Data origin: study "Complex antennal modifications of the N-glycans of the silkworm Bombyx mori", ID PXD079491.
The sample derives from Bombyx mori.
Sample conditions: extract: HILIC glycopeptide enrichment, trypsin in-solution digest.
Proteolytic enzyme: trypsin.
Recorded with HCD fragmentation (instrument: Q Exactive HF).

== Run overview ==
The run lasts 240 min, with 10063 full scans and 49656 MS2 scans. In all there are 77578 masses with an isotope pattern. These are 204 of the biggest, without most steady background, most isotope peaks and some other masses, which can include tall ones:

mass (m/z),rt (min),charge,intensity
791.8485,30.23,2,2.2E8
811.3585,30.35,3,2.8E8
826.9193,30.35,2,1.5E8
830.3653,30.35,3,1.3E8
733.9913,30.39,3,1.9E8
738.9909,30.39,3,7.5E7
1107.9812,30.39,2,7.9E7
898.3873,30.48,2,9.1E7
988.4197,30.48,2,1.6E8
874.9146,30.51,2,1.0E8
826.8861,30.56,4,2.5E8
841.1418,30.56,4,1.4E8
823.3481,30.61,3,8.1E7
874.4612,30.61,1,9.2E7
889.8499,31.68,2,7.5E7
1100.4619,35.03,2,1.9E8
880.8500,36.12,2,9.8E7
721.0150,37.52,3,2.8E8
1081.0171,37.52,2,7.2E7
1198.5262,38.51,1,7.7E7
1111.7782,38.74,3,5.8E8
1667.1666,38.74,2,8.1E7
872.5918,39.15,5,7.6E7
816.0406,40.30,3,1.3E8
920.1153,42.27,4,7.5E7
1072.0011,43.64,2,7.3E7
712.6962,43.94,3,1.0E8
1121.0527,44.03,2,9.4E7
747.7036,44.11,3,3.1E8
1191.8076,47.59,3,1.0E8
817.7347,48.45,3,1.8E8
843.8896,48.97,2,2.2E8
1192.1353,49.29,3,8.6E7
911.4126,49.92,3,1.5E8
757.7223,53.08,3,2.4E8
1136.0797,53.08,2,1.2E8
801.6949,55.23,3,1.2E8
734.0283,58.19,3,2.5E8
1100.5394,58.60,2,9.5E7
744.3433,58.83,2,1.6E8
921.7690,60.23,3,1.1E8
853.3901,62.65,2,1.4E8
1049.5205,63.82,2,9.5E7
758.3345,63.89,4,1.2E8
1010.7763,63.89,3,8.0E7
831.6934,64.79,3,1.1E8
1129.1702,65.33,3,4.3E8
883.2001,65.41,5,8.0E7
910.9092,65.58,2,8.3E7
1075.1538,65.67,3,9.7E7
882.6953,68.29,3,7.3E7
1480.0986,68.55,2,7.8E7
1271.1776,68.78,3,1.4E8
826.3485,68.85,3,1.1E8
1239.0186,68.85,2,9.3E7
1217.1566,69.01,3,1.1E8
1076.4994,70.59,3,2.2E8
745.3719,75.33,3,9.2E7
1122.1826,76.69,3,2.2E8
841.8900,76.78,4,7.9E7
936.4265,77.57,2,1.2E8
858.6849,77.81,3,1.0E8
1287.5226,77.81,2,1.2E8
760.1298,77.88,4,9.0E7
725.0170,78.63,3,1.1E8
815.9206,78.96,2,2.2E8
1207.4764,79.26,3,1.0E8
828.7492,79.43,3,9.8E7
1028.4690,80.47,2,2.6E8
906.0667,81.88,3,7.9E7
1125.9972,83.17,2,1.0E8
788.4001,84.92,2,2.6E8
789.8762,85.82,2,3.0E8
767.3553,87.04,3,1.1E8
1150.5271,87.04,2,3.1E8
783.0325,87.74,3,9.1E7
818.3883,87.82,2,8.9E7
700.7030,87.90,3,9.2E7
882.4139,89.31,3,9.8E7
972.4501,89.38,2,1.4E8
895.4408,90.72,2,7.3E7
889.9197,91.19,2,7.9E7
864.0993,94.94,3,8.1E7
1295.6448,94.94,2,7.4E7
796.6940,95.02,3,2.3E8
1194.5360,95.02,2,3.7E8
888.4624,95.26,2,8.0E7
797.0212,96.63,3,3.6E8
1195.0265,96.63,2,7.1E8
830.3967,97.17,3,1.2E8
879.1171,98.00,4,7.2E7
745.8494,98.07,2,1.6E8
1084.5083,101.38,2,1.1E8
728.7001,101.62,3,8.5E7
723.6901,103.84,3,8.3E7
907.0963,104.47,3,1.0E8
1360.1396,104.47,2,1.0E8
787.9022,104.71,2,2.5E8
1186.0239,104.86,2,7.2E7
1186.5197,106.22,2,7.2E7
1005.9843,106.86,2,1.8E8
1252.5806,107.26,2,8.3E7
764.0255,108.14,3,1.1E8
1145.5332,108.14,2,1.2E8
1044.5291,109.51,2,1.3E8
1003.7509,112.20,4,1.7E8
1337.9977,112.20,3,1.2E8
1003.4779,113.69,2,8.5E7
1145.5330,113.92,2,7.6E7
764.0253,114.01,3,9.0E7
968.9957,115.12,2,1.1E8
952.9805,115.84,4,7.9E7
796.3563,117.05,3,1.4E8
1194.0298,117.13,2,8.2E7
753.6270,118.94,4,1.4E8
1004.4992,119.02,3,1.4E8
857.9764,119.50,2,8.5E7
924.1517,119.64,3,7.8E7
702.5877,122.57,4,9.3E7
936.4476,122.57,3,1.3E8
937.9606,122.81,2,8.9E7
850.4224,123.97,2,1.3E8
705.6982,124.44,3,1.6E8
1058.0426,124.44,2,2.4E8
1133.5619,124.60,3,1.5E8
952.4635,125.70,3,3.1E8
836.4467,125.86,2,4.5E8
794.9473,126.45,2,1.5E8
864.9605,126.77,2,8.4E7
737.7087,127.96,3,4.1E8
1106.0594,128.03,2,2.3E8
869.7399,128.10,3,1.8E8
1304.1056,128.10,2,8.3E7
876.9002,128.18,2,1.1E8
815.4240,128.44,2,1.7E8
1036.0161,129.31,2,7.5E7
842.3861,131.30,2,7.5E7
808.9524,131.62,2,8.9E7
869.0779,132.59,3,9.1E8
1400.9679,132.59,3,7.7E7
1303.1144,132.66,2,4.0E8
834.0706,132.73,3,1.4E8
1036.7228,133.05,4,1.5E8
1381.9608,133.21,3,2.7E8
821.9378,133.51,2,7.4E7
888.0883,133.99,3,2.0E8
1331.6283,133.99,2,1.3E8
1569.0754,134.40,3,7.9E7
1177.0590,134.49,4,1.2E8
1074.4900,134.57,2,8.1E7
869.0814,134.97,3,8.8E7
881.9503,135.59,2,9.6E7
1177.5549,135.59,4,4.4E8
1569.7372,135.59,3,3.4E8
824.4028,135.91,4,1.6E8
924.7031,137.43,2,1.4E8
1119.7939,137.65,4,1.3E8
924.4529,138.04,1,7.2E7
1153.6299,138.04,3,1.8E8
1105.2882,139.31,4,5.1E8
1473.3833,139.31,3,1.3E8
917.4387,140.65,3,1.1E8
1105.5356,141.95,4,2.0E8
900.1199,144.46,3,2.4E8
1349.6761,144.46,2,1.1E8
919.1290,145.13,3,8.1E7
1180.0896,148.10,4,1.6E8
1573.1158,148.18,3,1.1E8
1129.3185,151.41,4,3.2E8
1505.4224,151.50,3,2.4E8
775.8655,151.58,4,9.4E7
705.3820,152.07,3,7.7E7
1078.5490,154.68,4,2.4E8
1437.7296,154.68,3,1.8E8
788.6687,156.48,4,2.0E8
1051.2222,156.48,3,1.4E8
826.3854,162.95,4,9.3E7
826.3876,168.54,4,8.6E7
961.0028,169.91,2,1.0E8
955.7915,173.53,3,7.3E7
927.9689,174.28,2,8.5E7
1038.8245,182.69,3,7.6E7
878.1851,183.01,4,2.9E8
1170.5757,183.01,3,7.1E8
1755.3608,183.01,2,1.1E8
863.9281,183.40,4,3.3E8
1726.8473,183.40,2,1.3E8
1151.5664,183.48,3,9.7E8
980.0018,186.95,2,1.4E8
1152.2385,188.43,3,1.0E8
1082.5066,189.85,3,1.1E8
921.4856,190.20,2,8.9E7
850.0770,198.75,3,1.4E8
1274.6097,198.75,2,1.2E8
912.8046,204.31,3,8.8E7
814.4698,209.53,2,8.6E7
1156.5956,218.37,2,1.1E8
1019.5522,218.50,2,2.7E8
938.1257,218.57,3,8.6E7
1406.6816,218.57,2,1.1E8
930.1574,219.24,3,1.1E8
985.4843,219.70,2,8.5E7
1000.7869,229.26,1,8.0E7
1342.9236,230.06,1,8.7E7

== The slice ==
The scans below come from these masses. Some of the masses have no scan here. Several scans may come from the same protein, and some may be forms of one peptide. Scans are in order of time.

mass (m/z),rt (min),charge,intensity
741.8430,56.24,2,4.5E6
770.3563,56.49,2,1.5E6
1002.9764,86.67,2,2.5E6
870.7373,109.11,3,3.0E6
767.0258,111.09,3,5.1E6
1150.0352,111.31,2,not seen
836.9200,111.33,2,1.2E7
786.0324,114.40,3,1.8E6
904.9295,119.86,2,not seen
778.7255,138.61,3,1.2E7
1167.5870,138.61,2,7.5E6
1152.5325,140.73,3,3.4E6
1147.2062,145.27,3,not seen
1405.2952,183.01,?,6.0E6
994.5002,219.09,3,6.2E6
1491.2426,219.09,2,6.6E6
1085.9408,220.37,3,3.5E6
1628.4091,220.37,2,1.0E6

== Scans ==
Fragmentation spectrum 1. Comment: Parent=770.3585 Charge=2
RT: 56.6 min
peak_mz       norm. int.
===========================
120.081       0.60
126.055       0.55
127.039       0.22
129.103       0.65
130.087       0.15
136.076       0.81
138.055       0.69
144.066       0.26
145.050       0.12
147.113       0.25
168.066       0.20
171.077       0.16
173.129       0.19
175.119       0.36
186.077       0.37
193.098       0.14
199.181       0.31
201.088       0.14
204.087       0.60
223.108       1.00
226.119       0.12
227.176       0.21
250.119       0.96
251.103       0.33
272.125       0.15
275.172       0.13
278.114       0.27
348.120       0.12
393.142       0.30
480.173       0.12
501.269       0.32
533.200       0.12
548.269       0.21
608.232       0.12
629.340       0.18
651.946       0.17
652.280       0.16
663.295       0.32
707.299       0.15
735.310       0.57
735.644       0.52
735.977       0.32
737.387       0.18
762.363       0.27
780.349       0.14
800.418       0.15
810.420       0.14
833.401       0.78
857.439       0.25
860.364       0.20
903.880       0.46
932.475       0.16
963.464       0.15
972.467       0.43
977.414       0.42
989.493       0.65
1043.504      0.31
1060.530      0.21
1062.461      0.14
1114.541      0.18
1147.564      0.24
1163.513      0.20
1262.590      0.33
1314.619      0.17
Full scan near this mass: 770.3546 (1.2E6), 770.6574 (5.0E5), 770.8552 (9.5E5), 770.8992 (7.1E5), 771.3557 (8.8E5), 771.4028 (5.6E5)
Rank 1: [Carbamidomethyl]-GYDSAGVAVDSADQK
Certainty: 0.70
Other possibilities: anything else [0.30]
Protein: glutamine--fructose-6-phosphate transaminase (isomerizing) (101743496, A0A8R2ALC1), if the peptide is right
Annotated peaks: {"147.113": "y1", "275.172": "y2", "548.269": "y5", "663.295": "y6", "762.363": "y7", "833.401": "y8", "932.475": "y9", "989.493": "y10", "1060.530": "y11", "1147.564": "y12", "1262.590": "y13", "278.114": "b2", "393.142": "b3", "480.173": "b4", "608.232": "b6", "707.299": "b7", "129.103": "y1-H2O", "130.087": "y1-NH3", "972.467": "y10-NH3", "1043.504": "y11-NH3", "533.200": "b5-H2O", "250.119": "a2", "136.076": "imm Y"}

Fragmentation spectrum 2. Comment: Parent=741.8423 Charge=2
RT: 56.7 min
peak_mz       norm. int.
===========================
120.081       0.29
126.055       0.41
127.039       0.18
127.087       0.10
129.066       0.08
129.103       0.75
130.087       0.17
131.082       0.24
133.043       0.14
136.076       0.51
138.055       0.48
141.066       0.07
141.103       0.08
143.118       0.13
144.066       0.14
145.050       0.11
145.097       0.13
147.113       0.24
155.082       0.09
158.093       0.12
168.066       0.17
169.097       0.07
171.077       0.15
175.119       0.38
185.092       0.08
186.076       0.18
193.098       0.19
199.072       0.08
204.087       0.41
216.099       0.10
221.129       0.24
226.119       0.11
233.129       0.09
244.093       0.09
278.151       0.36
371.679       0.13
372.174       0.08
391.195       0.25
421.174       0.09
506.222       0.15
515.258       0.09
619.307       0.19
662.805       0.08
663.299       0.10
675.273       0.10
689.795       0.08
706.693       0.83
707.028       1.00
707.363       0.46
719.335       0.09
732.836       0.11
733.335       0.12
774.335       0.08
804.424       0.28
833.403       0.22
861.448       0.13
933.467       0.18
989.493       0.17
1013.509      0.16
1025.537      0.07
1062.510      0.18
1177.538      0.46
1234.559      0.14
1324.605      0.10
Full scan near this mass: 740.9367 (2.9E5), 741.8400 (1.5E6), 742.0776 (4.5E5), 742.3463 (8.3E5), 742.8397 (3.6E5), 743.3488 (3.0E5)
Rank 1: GYDSAGVAVDSADQK
Certainty: 0.90
Other possibilities: none in contention
Protein: glutamine--fructose-6-phosphate transaminase (isomerizing) (101743496, A0A8R2ALC1)
Annotated peaks: {"147.113": "y1", "663.299": "y6", "833.403": "y8", "989.493": "y10", "129.103": "y1-H2O", "130.087": "y1-NH3", "193.098": "a2", "732.836": "precursor-H2O++", "733.335": "precursor-NH3++", "136.076": "imm Y"}

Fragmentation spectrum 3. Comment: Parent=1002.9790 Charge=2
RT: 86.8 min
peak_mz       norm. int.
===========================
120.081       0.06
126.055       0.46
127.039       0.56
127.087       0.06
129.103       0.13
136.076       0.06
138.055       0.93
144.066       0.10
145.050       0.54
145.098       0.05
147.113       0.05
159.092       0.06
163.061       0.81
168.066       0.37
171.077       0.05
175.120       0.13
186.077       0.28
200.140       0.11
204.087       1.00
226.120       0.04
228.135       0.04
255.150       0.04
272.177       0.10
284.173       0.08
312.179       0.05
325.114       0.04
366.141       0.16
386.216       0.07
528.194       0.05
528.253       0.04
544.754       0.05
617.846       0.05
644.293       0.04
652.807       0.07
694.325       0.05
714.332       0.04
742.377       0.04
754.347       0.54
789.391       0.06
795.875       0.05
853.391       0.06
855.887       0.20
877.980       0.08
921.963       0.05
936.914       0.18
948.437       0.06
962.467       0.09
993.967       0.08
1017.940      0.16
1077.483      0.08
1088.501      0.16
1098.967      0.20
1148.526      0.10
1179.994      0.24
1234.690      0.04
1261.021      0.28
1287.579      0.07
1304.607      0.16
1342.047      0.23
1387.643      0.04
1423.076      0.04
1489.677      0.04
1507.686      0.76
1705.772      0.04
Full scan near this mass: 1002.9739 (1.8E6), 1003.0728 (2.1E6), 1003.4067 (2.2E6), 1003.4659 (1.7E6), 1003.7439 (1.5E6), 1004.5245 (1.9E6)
Rank 1: WLDSNQLADKEEYEHK
Certainty: 0.90
Other possibilities: none in contention
Protein: Heat shock 70 kDa protein cognate 4 (BmHSC70-4, Q8N0P2)
Annotated peaks: {"147.113": "y1", "284.173": "y2", "962.467": "y7", "1077.483": "y8", "1148.526": "y9", "795.875": "y13++", "1705.772": "y14", "853.391": "y14++", "129.103": "y1-H2O", "272.177": "a2", "993.967": "precursor-H2O++", "136.076": "imm Y", "159.092": "imm W"}

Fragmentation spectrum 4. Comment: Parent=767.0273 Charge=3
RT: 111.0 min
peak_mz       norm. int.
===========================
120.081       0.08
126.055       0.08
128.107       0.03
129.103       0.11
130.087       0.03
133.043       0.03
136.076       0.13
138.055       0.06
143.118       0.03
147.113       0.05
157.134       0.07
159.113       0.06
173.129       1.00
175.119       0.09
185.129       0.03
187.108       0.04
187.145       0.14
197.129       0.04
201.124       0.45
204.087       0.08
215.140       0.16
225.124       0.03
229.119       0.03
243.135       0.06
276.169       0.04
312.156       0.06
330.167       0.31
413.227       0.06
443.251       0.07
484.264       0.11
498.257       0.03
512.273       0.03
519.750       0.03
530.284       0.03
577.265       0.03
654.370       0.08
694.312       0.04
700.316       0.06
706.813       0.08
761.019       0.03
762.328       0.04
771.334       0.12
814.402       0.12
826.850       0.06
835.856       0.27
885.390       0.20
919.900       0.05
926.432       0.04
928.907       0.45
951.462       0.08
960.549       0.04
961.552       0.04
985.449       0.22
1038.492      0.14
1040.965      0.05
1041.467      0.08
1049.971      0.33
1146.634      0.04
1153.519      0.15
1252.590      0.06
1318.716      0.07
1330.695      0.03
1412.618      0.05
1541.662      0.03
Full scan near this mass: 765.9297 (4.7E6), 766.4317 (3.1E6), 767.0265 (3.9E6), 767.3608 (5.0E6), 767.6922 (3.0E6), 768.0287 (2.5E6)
Rank 1: SIELSVEEC[Carbamidomethyl]VDSHC[Carbamidomethyl]GIAHTR
Certainty: 0.99
Other possibilities: none in contention
Protein: glutamine--fructose-6-phosphate transaminase (isomerizing) (101743496, A0A8R2ALC1)
Annotated peaks: {"175.119": "y1", "276.169": "y2", "413.227": "y3", "484.264": "y4", "654.370": "y6", "814.402": "y7", "951.462": "y8", "1038.492": "y9", "519.750": "y9++", "1153.519": "y10", "577.265": "y10++", "1252.590": "y11", "1412.618": "y12", "706.813": "y12++", "1541.662": "y13", "771.334": "y13++", "835.856": "y14++", "885.390": "y15++", "928.907": "y16++", "985.449": "y17++", "1049.971": "y18++", "700.316": "y18+++", "201.124": "b2", "330.167": "b3", "443.251": "b4", "530.284": "b5", "762.328": "y13-H2O++", "826.850": "y14-H2O++", "919.900": "y16-H2O++", "1040.965": "y18-H2O++", "1041.467": "y18-NH3++", "312.156": "b3-H2O", "512.273": "b5-H2O", "173.129": "a2", "761.019": "precursor-H2O+++", "157.134": "internal IA-CO", "159.113": "internal SV-CO", "185.129": "internal IA", "187.108": "internal SV", "215.140": "internal IE-CO", "225.124": "internal IE-H2O", "229.119": "internal VE", "243.135": "internal IE", "133.043": "imm C(cam)"}

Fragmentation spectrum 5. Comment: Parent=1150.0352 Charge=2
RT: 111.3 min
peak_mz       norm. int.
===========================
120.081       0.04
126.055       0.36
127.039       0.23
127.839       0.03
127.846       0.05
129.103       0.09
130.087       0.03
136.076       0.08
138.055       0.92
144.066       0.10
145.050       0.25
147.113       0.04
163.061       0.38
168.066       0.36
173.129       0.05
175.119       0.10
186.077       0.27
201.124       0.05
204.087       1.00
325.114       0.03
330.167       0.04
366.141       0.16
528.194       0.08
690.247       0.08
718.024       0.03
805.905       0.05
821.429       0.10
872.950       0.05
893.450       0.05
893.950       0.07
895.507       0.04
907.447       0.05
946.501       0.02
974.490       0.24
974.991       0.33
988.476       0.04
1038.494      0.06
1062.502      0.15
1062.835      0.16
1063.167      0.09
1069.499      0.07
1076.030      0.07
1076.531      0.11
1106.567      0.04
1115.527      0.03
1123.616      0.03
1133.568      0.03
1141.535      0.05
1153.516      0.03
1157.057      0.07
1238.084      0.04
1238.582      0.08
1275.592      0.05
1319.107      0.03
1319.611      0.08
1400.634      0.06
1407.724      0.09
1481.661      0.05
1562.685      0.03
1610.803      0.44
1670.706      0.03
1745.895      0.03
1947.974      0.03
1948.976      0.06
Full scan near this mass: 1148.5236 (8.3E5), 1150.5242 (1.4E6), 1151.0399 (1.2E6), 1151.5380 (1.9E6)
Same neutral mass as scan 4, at another charge and at about the same time. Recurring here: that scan's b2, b3, y1, y9 and y10.
Rank 1: SIELSVEEC[Carbamidomethyl]VDSHC[Carbamidomethyl]GIAHTR
Certainty: 0.90
Other possibilities: none in contention
Protein: glutamine--fructose-6-phosphate transaminase (isomerizing) (101743496, A0A8R2ALC1)
Annotated peaks: {"175.119": "y1", "1038.494": "y9", "1153.516": "y10", "1670.706": "y14", "201.124": "b2", "330.167": "b3", "173.129": "a2"}

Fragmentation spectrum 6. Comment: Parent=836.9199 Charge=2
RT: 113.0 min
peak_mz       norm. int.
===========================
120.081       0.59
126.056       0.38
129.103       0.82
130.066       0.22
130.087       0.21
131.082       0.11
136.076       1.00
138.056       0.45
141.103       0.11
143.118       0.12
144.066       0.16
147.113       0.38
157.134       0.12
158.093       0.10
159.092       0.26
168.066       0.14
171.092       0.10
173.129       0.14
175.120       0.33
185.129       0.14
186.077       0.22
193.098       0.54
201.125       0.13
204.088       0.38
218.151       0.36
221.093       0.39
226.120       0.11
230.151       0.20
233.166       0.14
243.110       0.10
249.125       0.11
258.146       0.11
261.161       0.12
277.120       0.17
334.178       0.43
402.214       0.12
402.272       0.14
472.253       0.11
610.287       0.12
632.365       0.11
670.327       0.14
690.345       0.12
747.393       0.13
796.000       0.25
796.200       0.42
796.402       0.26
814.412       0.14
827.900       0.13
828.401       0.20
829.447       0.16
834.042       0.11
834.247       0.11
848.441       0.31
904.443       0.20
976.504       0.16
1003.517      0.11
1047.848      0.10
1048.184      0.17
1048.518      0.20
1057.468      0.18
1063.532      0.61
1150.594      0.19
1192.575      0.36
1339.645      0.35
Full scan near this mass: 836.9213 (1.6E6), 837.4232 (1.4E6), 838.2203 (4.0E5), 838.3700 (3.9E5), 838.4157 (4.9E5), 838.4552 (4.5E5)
Rank 1: GYIFESQTDTEAIAK
Certainty: 0.99
Other possibilities: none in contention
Protein: glutamine--fructose-6-phosphate transaminase (isomerizing) (101743496, A0A8R2ALC1)
Annotated peaks: {"147.113": "y1", "218.151": "y2", "402.272": "y4", "632.365": "y6", "747.393": "y7", "848.441": "y8", "976.504": "y9", "1063.532": "y10", "1192.575": "y11", "1339.645": "y12", "670.327": "y12++", "221.093": "b2", "334.178": "b3", "610.287": "b5", "129.103": "y1-H2O", "130.087": "y1-NH3", "201.125": "y2-NH3", "193.098": "a2", "827.900": "precursor-H2O++", "828.401": "precursor-NH3++", "157.134": "internal AI-CO", "185.129": "internal AI", "233.166": "internal IF-CO", "249.125": "internal FE-CO", "261.161": "internal IF", "277.120": "internal FE", "120.081": "imm F", "136.076": "imm Y"}

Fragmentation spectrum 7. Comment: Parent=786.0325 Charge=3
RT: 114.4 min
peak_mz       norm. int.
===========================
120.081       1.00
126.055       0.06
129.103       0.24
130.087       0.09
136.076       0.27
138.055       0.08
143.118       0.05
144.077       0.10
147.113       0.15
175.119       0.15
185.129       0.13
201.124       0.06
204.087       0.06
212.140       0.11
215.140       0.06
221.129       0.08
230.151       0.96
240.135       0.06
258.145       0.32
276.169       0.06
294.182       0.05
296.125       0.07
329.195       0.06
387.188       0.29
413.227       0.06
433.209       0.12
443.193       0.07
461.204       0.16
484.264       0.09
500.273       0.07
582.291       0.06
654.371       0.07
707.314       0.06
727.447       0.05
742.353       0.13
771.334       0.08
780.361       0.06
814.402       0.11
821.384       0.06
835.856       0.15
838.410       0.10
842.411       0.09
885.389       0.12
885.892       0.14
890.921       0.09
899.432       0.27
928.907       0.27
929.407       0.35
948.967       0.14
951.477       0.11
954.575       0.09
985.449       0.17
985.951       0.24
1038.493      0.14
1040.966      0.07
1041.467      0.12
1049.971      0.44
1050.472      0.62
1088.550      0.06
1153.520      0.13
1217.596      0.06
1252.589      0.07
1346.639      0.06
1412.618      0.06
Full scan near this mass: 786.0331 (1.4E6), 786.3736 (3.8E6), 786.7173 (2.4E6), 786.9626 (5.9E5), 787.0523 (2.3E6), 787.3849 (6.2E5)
Against scan 4, this peptide measures about 57.02 Da heavier. Shared peaks include scan 4's y11, y12, y13++, y14++, y15++, y16++, y17++ and y18++. Moved by the same mass: that scan's b2 to 258.145, b3 to 387.188, b4 to 500.273.
Rank 1: [Carbamidomethyl]-SIELSVEEC[Carbamidomethyl]VDSHC[Carbamidomethyl]GIAHTR
Certainty: 0.65
Other possibilities: anything else [0.35]
Protein: glutamine--fructose-6-phosphate transaminase (isomerizing) (101743496, A0A8R2ALC1), if the peptide is right
Annotated peaks: {"175.119": "y1", "276.169": "y2", "413.227": "y3", "484.264": "y4", "654.371": "y6", "814.402": "y7", "1038.493": "y9", "1153.520": "y10", "1252.589": "y11", "1412.618": "y12", "771.334": "y13++", "835.856": "y14++", "885.389": "y15++", "928.907": "y16++", "985.449": "y17++", "1049.971": "y18++", "258.145": "b2", "387.188": "b3", "500.273": "b4", "1040.966": "b18++", "1041.467": "y18-NH3++", "240.135": "b2-H2O", "230.151": "a2", "185.129": "internal IA", "201.124": "internal LS", "885.892": "y15++ iso1", "929.407": "y16++ iso1", "985.951": "y17++ iso1", "1050.472": "y18++ iso1"}

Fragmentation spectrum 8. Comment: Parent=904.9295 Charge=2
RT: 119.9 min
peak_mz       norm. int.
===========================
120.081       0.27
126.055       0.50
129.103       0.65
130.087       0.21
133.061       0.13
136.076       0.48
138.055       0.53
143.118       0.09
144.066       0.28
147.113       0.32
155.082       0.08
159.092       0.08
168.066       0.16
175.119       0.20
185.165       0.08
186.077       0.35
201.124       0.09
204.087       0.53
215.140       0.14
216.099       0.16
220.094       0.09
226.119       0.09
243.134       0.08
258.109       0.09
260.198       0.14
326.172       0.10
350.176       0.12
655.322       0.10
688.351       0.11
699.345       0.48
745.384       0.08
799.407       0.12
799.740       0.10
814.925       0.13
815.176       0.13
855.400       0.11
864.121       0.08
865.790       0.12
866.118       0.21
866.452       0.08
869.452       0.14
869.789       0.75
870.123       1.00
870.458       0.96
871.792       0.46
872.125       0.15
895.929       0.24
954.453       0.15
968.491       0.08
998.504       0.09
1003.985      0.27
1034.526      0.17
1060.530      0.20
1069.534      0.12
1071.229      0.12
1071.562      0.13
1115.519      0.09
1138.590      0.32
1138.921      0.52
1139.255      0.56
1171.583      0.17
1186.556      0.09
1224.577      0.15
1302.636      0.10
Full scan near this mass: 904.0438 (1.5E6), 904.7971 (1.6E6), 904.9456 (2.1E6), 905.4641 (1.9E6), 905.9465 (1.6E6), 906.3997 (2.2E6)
Rank 1: ELTYMHSEGIMAGELK
Certainty: 0.90
Other possibilities: none in contention
Protein: glutamine--fructose-6-phosphate transaminase (isomerizing) (101743496, A0A8R2ALC1)
Annotated peaks: {"147.113": "y1", "260.198": "y2", "1034.526": "y10", "1171.583": "y11", "1302.636": "y12", "243.134": "b2", "129.103": "y1-H2O", "130.087": "y1-NH3", "326.172": "b3-H2O", "215.140": "a2", "895.929": "precursor-H2O++", "136.076": "imm Y"}

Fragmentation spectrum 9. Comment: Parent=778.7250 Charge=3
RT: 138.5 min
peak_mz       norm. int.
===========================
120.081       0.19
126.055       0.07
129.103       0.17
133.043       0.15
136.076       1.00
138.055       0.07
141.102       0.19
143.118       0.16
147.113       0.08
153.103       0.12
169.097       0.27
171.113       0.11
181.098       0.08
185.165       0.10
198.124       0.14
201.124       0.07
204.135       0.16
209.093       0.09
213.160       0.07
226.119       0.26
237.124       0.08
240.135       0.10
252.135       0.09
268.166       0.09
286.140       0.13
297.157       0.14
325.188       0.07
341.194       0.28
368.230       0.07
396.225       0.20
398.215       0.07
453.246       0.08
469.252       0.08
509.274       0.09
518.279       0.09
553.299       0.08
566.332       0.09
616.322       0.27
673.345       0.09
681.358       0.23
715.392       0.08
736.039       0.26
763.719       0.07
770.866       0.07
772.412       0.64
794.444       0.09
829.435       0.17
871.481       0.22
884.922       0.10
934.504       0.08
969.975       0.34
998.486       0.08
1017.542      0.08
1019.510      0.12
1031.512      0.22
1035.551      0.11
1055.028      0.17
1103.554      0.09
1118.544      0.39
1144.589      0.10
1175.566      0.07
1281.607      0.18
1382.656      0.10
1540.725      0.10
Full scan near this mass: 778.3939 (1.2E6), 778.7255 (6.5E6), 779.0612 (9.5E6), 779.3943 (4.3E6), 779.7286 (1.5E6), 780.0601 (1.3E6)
Rank 1: [Carbamidomethyl]-APAVGIDLGTTYSC[Carbamidomethyl]VGVFQHGK
Certainty: 0.85
Other possibilities: anything else [0.15]
Protein: Heat shock 70 kDa protein cognate 4 (BmHSC70-4, Q8N0P2)
Annotated peaks: {"147.113": "y1", "204.135": "y2", "341.194": "y3", "469.252": "y4", "616.322": "y5", "715.392": "y6", "772.412": "y7", "871.481": "y8", "1031.512": "y9", "1118.544": "y10", "1281.607": "y11", "1382.656": "y12", "1540.725": "y14", "770.866": "y14++", "884.922": "y16++", "969.975": "y18++", "1019.510": "y19++", "1055.028": "y20++", "1103.554": "y21++", "736.039": "y21+++", "226.119": "b2", "297.157": "b3", "396.225": "b4", "453.246": "b5", "566.332": "b6", "681.358": "b7", "794.444": "b8", "129.103": "y1-H2O", "934.504": "b10-H2O", "1035.551": "b11-H2O", "198.124": "a2", "368.230": "a4", "141.102": "internal PA-CO", "143.118": "internal AV-CO", "169.097": "internal PA", "171.113": "internal AV", "268.166": "internal PAV", "286.140": "internal GID", "325.188": "internal PAVG", "553.299": "internal PAVGID", "120.081": "imm F", "133.043": "imm C(cam)", "136.076": "imm Y"}

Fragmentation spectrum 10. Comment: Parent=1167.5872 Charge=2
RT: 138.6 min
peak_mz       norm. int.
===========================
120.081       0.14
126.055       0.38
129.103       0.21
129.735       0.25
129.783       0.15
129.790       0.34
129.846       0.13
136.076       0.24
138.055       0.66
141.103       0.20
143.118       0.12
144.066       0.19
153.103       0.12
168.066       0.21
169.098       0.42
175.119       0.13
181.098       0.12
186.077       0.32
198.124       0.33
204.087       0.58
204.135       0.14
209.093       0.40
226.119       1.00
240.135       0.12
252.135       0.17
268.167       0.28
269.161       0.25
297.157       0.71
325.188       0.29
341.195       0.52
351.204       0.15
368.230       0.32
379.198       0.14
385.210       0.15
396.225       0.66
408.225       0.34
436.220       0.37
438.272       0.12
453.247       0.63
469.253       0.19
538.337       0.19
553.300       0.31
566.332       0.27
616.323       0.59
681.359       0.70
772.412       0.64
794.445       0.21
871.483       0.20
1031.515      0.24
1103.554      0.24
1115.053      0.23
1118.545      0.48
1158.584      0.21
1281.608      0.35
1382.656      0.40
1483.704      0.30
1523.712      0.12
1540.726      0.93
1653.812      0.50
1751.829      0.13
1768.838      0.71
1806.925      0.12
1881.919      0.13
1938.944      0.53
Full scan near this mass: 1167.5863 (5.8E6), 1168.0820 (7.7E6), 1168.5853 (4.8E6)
Same neutral mass as scan 9, in a different charge state and at about the same time. Recurring here: scan 9's y7, y8, y9, y10, y11, y12, y14 and y21++.
Rank 1: [Carbamidomethyl]-APAVGIDLGTTYSC[Carbamidomethyl]VGVFQHGK
Certainty: 0.85
Other possibilities: anything else [0.15]
Protein: Heat shock 70 kDa protein cognate 4 (BmHSC70-4, Q8N0P2)
Annotated peaks: {"204.135": "y2", "341.195": "y3", "469.253": "y4", "616.323": "y5", "772.412": "y7", "871.483": "y8", "1031.515": "y9", "1118.545": "y10", "1281.608": "y11", "1382.656": "y12", "1483.704": "y13", "1540.726": "y14", "1653.812": "y15", "1768.838": "y16", "1881.919": "y17", "1938.944": "y18", "1103.554": "y21++", "226.119": "b2", "297.157": "b3", "396.225": "b4", "453.247": "b5", "566.332": "b6", "681.359": "b7", "794.445": "b8", "129.103": "y1-H2O", "1523.712": "y14-NH3", "198.124": "a2", "269.161": "a3", "368.230": "a4", "538.337": "a6", "1158.584": "precursor-H2O++", "141.103": "internal PA-CO", "169.098": "internal PA", "268.167": "internal PAV", "325.188": "internal PAVG", "385.210": "internal VGID", "438.272": "internal PAVGI", "553.300": "internal PAVGID", "120.081": "imm F", "136.076": "imm Y"}

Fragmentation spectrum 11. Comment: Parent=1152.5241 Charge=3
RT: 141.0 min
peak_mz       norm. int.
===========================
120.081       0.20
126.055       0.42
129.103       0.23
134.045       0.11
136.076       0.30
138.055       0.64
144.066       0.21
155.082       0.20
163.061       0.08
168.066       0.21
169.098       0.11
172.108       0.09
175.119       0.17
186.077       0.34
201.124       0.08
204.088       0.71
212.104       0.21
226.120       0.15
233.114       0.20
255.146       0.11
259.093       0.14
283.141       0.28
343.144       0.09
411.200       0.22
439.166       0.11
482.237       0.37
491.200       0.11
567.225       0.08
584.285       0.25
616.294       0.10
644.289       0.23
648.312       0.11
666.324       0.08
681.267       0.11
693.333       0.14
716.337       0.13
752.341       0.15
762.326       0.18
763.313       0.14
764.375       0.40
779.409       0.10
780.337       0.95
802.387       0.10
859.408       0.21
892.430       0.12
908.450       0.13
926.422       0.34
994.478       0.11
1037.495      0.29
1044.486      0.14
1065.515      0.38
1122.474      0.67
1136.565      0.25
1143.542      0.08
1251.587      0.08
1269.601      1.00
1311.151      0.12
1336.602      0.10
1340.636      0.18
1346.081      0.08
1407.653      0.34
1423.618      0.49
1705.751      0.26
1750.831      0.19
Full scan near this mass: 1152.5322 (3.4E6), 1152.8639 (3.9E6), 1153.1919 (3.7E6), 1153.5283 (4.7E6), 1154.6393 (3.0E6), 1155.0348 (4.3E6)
Rank 1: M[Oxidation]YQGAGGVPGGMPGFPGGAPGAGGAAPGAGGAGPTIEEVD
Certainty: 0.90
Other possibilities: none in contention
Protein: Heat shock 70 kDa protein cognate 4 (BmHSC70-4, Q8N0P2)
Annotated peaks: {"134.045": "y1", "233.114": "y2", "491.200": "y4", "802.387": "y7", "859.408": "y8", "1044.486": "y11", "1269.601": "y14", "1340.636": "y15", "1750.831": "y21", "439.166": "b3", "567.225": "b5", "681.267": "b7", "780.337": "b8", "1122.474": "b12", "1423.618": "b15", "1705.751": "b19", "1251.587": "y14-H2O", "716.337": "b8-CH4SO", "762.326": "b8-H2O", "763.313": "b8-NH3", "752.341": "a8", "212.104": "internal PGG", "226.120": "internal GAP", "283.141": "internal PGGA", "343.144": "internal PGGM", "411.200": "internal PGAGGA", "120.081": "imm F", "136.076": "imm Y"}

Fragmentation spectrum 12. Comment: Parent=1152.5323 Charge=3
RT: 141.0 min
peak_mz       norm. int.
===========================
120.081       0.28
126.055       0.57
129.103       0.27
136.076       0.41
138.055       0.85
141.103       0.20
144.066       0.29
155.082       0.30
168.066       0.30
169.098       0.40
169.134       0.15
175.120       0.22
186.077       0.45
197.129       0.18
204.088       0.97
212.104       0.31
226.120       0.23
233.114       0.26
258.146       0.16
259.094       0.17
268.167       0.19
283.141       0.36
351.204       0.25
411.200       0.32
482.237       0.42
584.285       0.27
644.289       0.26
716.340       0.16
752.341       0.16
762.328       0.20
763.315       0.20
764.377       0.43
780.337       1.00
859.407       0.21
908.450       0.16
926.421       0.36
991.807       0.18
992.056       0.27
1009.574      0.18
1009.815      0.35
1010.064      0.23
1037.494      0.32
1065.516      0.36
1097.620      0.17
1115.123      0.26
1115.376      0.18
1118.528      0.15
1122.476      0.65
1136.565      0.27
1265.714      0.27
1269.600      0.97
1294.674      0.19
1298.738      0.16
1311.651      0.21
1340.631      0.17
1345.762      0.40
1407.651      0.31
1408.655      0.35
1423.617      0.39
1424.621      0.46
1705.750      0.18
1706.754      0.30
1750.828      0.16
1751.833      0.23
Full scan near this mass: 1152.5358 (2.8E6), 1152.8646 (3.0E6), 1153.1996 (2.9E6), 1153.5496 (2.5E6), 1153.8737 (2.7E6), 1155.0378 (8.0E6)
The same precursor as scan 11 and at about the same time. Shared peaks include that scan's b12, b15, b19, y2, y8, y14, y15 and y21.
Rank 1: M[Oxidation]YQGAGGVPGGMPGFPGGAPGAGGAAPGAGGAGPTIEEVD
Certainty: 0.60
Other possibilities: anything else [0.40]
Protein: Heat shock 70 kDa protein cognate 4 (BmHSC70-4, Q8N0P2), if the peptide is right
Annotated peaks: {"233.114": "y2", "859.407": "y8", "1269.600": "y14", "1340.631": "y15", "1750.828": "y21", "780.337": "b8", "1122.476": "b12", "1423.617": "b15", "1705.750": "b19", "716.340": "b8-CH4SO", "762.328": "b8-H2O", "763.315": "b8-NH3", "752.341": "a8", "212.104": "internal PGG", "226.120": "internal GAP", "283.141": "internal PGGA", "411.200": "internal PGAGGA", "120.081": "imm F", "136.076": "imm Y", "1424.621": "b15 iso1", "1706.754": "b19 iso1", "1751.833": "y21 iso1"}

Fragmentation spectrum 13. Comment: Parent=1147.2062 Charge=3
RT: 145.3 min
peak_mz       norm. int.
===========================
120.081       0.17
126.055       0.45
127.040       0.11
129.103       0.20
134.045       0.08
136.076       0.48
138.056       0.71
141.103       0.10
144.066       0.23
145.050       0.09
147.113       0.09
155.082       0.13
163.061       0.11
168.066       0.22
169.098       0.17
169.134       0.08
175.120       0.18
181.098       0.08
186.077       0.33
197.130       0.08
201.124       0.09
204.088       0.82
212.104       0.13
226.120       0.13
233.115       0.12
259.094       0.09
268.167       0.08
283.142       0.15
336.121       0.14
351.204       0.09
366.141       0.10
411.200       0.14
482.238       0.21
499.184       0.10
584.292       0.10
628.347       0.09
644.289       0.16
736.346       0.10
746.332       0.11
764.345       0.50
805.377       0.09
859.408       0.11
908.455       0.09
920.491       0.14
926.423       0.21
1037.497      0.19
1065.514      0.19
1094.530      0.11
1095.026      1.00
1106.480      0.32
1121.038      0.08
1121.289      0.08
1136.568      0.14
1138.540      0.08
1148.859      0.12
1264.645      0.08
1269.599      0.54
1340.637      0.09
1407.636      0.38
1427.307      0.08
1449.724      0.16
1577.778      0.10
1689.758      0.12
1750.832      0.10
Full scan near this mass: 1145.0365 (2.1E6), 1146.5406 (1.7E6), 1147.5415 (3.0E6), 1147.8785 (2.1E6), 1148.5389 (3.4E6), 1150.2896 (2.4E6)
Against scan 11, the neutral mass is about 15.95 Da lighter. Recurring here: that scan's y1, y2, y8, y14, y15 and y21. Shifted by that mass: that scan's b15 to 1407.636.
Rank 1: MYQGAGGVPGGMPGFPGGAPGAGGAAPGAGGAGPTIEEVD
Certainty: 0.60
Other possibilities: anything else [0.40]
Protein: Heat shock 70 kDa protein cognate 4 (BmHSC70-4, Q8N0P2), if the peptide is right
Annotated peaks: {"134.045": "y1", "233.115": "y2", "859.408": "y8", "1269.599": "y14", "1340.637": "y15", "1750.832": "y21", "764.345": "b8", "1106.480": "b12", "1407.636": "b15", "1689.758": "b19", "746.332": "b8-H2O", "736.346": "a8", "212.104": "internal PGG", "226.120": "internal GAP", "283.142": "internal PGGA", "411.200": "internal PGAGGA", "120.081": "imm F", "136.076": "imm Y"}

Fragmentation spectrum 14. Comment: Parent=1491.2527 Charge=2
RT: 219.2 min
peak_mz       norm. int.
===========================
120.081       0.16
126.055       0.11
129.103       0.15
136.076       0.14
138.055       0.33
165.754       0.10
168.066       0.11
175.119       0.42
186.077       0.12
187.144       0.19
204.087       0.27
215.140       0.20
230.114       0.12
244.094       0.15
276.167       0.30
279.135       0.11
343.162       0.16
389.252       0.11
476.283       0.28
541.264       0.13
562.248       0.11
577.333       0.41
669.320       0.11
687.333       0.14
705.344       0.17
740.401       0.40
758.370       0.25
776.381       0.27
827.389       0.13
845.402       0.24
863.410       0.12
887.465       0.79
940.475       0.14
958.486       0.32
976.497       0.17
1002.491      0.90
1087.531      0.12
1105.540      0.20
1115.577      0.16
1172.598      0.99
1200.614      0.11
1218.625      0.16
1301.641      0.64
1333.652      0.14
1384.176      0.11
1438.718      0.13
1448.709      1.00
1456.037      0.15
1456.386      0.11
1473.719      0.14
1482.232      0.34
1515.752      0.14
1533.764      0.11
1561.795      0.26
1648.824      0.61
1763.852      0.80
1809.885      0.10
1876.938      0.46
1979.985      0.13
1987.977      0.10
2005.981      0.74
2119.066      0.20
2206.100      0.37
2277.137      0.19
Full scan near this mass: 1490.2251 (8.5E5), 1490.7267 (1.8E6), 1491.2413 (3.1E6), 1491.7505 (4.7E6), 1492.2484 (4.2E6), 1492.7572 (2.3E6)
Rank 1: TLSSSTQASIEIDSLFEGIDFYTSITR
Certainty: 0.99
Other possibilities: none in contention
Protein: Heat shock 70 kDa protein cognate 4 (BmHSC70-4, Q8N0P2)
Annotated peaks: {"175.119": "y1", "276.167": "y2", "389.252": "y3", "476.283": "y4", "577.333": "y5", "740.401": "y6", "887.465": "y7", "1002.491": "y8", "1115.577": "y9", "1172.598": "y10", "1301.641": "y11", "1448.709": "y12", "1561.795": "y13", "1648.824": "y14", "1763.852": "y15", "1876.938": "y16", "2005.981": "y17", "2119.066": "y18", "2206.100": "y19", "2277.137": "y20", "1384.176": "y25++", "215.140": "b2", "705.344": "b7", "776.381": "b8", "863.410": "b9", "976.497": "b10", "1105.540": "b11", "1218.625": "b12", "1333.652": "b13", "1533.764": "b15", "1809.885": "b17", "1979.985": "b19", "1987.977": "y17-H2O", "687.333": "b7-H2O", "758.370": "b8-H2O", "845.402": "b9-H2O", "958.486": "b10-H2O", "1087.531": "b11-H2O", "1200.614": "b12-H2O", "1515.752": "b15-H2O", "187.144": "a2", "1482.232": "precursor-H2O++", "230.114": "internal TQ", "120.081": "imm F", "136.076": "imm Y"}

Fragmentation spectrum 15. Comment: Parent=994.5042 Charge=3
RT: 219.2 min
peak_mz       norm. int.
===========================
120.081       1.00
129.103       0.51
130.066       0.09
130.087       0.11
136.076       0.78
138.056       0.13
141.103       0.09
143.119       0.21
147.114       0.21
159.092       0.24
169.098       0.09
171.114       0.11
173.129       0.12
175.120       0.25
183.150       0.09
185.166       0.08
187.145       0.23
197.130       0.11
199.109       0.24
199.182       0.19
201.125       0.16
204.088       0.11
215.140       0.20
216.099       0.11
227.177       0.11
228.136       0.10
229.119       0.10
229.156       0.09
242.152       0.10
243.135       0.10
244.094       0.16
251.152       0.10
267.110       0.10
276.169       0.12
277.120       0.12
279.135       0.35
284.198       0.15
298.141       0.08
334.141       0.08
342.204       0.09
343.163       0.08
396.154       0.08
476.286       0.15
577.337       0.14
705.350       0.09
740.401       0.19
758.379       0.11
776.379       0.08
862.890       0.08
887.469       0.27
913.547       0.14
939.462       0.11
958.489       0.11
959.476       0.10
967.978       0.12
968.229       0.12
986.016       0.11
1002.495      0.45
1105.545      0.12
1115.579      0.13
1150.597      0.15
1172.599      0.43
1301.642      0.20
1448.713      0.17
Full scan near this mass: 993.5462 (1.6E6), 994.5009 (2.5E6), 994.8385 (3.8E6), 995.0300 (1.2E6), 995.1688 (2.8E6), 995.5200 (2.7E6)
Same neutral mass as scan 14, in a different charge state and at about the same time. Recurring here: that scan's y5, y6, y7, y8, y9, y10, y11 and y12.
Rank 1: TLSSSTQASIEIDSLFEGIDFYTSITR
Certainty: 0.99
Other possibilities: none in contention
Protein: Heat shock 70 kDa protein cognate 4 (BmHSC70-4, Q8N0P2)
Annotated peaks: {"175.120": "y1", "276.169": "y2", "476.286": "y4", "577.337": "y5", "740.401": "y6", "887.469": "y7", "1002.495": "y8", "1115.579": "y9", "1172.599": "y10", "1301.642": "y11", "1448.713": "y12", "215.140": "b2", "705.350": "b7", "776.379": "b8", "1105.545": "b11", "197.130": "b2-H2O", "758.379": "b8-H2O", "958.489": "b10-H2O", "959.476": "b10-NH3", "187.145": "a2", "143.119": "internal GI-CO", "171.114": "internal GI", "173.129": "internal LS-CO", "201.125": "internal LS", "229.119": "internal ID", "243.135": "internal IE", "277.120": "internal FE", "334.141": "internal FEG", "120.081": "imm F", "136.076": "imm Y"}

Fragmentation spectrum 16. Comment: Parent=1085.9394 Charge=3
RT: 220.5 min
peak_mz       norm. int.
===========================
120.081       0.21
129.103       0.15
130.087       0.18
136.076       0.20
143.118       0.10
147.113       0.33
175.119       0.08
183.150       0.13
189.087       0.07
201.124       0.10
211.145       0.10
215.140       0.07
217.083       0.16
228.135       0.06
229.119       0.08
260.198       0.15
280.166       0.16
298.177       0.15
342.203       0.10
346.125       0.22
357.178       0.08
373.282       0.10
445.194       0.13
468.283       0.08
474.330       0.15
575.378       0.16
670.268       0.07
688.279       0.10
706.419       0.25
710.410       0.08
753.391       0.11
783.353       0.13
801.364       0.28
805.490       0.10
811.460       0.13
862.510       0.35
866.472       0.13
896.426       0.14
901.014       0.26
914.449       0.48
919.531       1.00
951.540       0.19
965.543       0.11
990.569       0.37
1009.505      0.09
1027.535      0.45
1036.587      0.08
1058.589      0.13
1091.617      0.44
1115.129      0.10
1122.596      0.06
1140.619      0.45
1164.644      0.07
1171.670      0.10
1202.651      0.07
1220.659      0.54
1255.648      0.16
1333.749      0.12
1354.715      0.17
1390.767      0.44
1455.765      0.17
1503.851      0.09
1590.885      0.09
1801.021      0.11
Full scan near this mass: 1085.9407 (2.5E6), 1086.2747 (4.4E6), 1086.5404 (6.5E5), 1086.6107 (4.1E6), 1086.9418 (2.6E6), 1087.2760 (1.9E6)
Rank 1: SEEVQDLLLLDVTPLSLGIETAGGVMTTLIK
Certainty: 0.99
Other possibilities: none in contention
Protein: Heat shock 70 kDa protein cognate 4 (BmHSC70-4, Q8N0P2)
Annotated peaks: {"147.113": "y1", "260.198": "y2", "373.282": "y3", "474.330": "y4", "575.378": "y5", "706.419": "y6", "805.490": "y7", "862.510": "y8", "919.531": "y9", "990.569": "y10", "1091.617": "y11", "1220.659": "y12", "1333.749": "y13", "1390.767": "y14", "1503.851": "y15", "1590.885": "y16", "1801.021": "y18", "901.014": "y18++", "951.540": "y19++", "1058.589": "y21++", "1115.129": "y22++", "1171.670": "y23++", "217.083": "b2", "346.125": "b3", "445.194": "b4", "688.279": "b6", "801.364": "b7", "914.449": "b8", "1027.535": "b9", "1140.619": "b10", "1255.648": "b11", "1354.715": "b12", "1455.765": "b13", "129.103": "y1-H2O", "130.087": "y1-NH3", "1202.651": "y12-H2O", "670.268": "b6-H2O", "783.353": "b7-H2O", "189.087": "a2", "183.150": "internal PL-CO", "201.124": "internal VT", "211.145": "internal PL", "215.140": "internal TL", "228.135": "internal VQ", "229.119": "internal EV", "280.166": "internal VTP-H2O", "298.177": "internal VTP", "342.203": "internal DLL", "357.178": "internal EVQ", "468.283": "internal PLSLG"}

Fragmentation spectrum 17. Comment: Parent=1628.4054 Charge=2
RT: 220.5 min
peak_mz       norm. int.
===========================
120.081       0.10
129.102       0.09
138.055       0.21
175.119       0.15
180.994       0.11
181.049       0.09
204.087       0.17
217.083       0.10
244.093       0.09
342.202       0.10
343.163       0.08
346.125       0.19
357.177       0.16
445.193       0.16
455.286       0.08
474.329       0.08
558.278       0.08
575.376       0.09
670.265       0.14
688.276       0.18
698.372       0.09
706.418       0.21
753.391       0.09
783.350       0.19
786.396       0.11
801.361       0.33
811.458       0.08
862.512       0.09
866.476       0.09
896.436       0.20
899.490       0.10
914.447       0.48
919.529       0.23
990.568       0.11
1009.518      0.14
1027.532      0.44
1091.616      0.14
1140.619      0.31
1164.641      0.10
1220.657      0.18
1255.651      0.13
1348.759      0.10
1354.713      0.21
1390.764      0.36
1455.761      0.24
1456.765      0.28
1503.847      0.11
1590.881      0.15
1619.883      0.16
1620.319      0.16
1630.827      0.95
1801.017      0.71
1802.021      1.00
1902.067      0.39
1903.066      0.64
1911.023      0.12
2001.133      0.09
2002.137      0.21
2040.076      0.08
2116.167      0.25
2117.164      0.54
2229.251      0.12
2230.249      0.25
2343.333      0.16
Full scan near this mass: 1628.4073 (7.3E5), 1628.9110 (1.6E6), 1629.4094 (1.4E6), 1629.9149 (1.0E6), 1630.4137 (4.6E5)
Same neutral mass as scan 16, in a different charge state and at about the same time. The peaks in common include that scan's y9, y10, y11, y12, y14, y15, y16 and y18.
Rank 1: SEEVQDLLLLDVTPLSLGIETAGGVMTTLIK
Certainty: 0.99
Other possibilities: none in contention
Protein: Heat shock 70 kDa protein cognate 4 (BmHSC70-4, Q8N0P2)
Annotated peaks: {"474.329": "y4", "575.376": "y5", "706.418": "y6", "862.512": "y8", "919.529": "y9", "990.568": "y10", "1091.616": "y11", "1220.657": "y12", "1390.764": "y14", "1503.847": "y15", "1590.881": "y16", "1801.017": "y18", "1902.067": "y19", "2001.133": "y20", "2116.167": "y21", "2229.251": "y22", "217.083": "b2", "346.125": "b3", "445.193": "b4", "688.276": "b6", "801.361": "b7", "914.447": "b8", "1027.532": "b9", "1140.619": "b10", "1255.651": "b11", "1354.713": "b12", "1455.761": "b13", "129.102": "y1-H2O", "670.265": "b6-H2O", "783.350": "b7-H2O", "896.436": "b8-H2O", "1009.518": "b9-H2O", "1619.883": "precursor-NH3++", "244.093": "internal QD", "342.202": "internal DLL", "343.163": "internal VQD", "357.177": "internal EVQ", "455.286": "internal DLLL", "1456.765": "b13 iso1", "1802.021": "y18 iso1", "1903.066": "y19 iso1", "2117.164": "y21 iso1", "2230.249": "y22 iso1"}

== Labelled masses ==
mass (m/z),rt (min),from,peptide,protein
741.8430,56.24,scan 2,GYDSAGVAVDSADQK,glutamine--fructose-6-phosphate transaminase (isomerizing) (A0A8R2ALC1)
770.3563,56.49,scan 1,[Carbamidomethyl]-GYDSAGVAVDSADQK (uncertain),"glutamine--fructose-6-phosphate transaminase (isomerizing) (A0A8R2ALC1), if the peptide is right"
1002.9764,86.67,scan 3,WLDSNQLADKEEYEHK,BmHSC70-4
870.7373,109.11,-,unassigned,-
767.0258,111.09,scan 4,SIELSVEEC[Carbamidomethyl]VDSHC[Carbamidomethyl]GIAHTR,glutamine--fructose-6-phosphate transaminase (isomerizing) (A0A8R2ALC1)
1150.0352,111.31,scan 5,SIELSVEEC[Carbamidomethyl]VDSHC[Carbamidomethyl]GIAHTR,glutamine--fructose-6-phosphate transaminase (isomerizing) (A0A8R2ALC1)
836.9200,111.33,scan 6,GYIFESQTDTEAIAK,glutamine--fructose-6-phosphate transaminase (isomerizing) (A0A8R2ALC1)
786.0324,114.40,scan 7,[Carbamidomethyl]-SIELSVEEC[Carbamidomethyl]VDSHC[Carbamidomethyl]GIAHTR (uncertain),"glutamine--fructose-6-phosphate transaminase (isomerizing) (A0A8R2ALC1), if the peptide is right"
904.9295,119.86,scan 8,ELTYMHSEGIMAGELK,glutamine--fructose-6-phosphate transaminase (isomerizing) (A0A8R2ALC1)
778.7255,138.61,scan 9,[Carbamidomethyl]-APAVGIDLGTTYSC[Carbamidomethyl]VGVFQHGK,BmHSC70-4
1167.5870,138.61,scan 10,[Carbamidomethyl]-APAVGIDLGTTYSC[Carbamidomethyl]VGVFQHGK,BmHSC70-4
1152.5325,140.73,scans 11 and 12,M[Oxidation]YQGAGGVPGGMPGFPGGAPGAGGAAPGAGGAGPTIEEVD,BmHSC70-4
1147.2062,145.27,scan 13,MYQGAGGVPGGMPGFPGGAPGAGGAAPGAGGAGPTIEEVD (uncertain),"BmHSC70-4, if the peptide is right"
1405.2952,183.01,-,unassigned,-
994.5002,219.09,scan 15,TLSSSTQASIEIDSLFEGIDFYTSITR,BmHSC70-4
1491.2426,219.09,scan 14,TLSSSTQASIEIDSLFEGIDFYTSITR,BmHSC70-4
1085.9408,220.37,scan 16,SEEVQDLLLLDVTPLSLGIETAGGVMTTLIK,BmHSC70-4
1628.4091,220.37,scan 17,SEEVQDLLLLDVTPLSLGIETAGGVMTTLIK,BmHSC70-4

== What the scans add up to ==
- Scans 2, 4, 5, 6 and 8: 4 peptides of glutamine--fructose-6-phosphate transaminase (isomerizing) (101743496, A0A8R2ALC1). These scans cover residues 34-48, 70-89, 134-148 and 554-569 of its 674 residues. Scans 1 and 7 may belong here too.
- Scans 3, 9, 10, 11, 14, 15, 16 and 17: 5 peptides of Heat shock 70 kDa protein cognate 4 (BmHSC70-4, Q8N0P2). These scans cover residues 4-25, 273-299, 385-415, 580-595 and 610-649 of its 649 residues. Scans 12 and 13 may belong here too.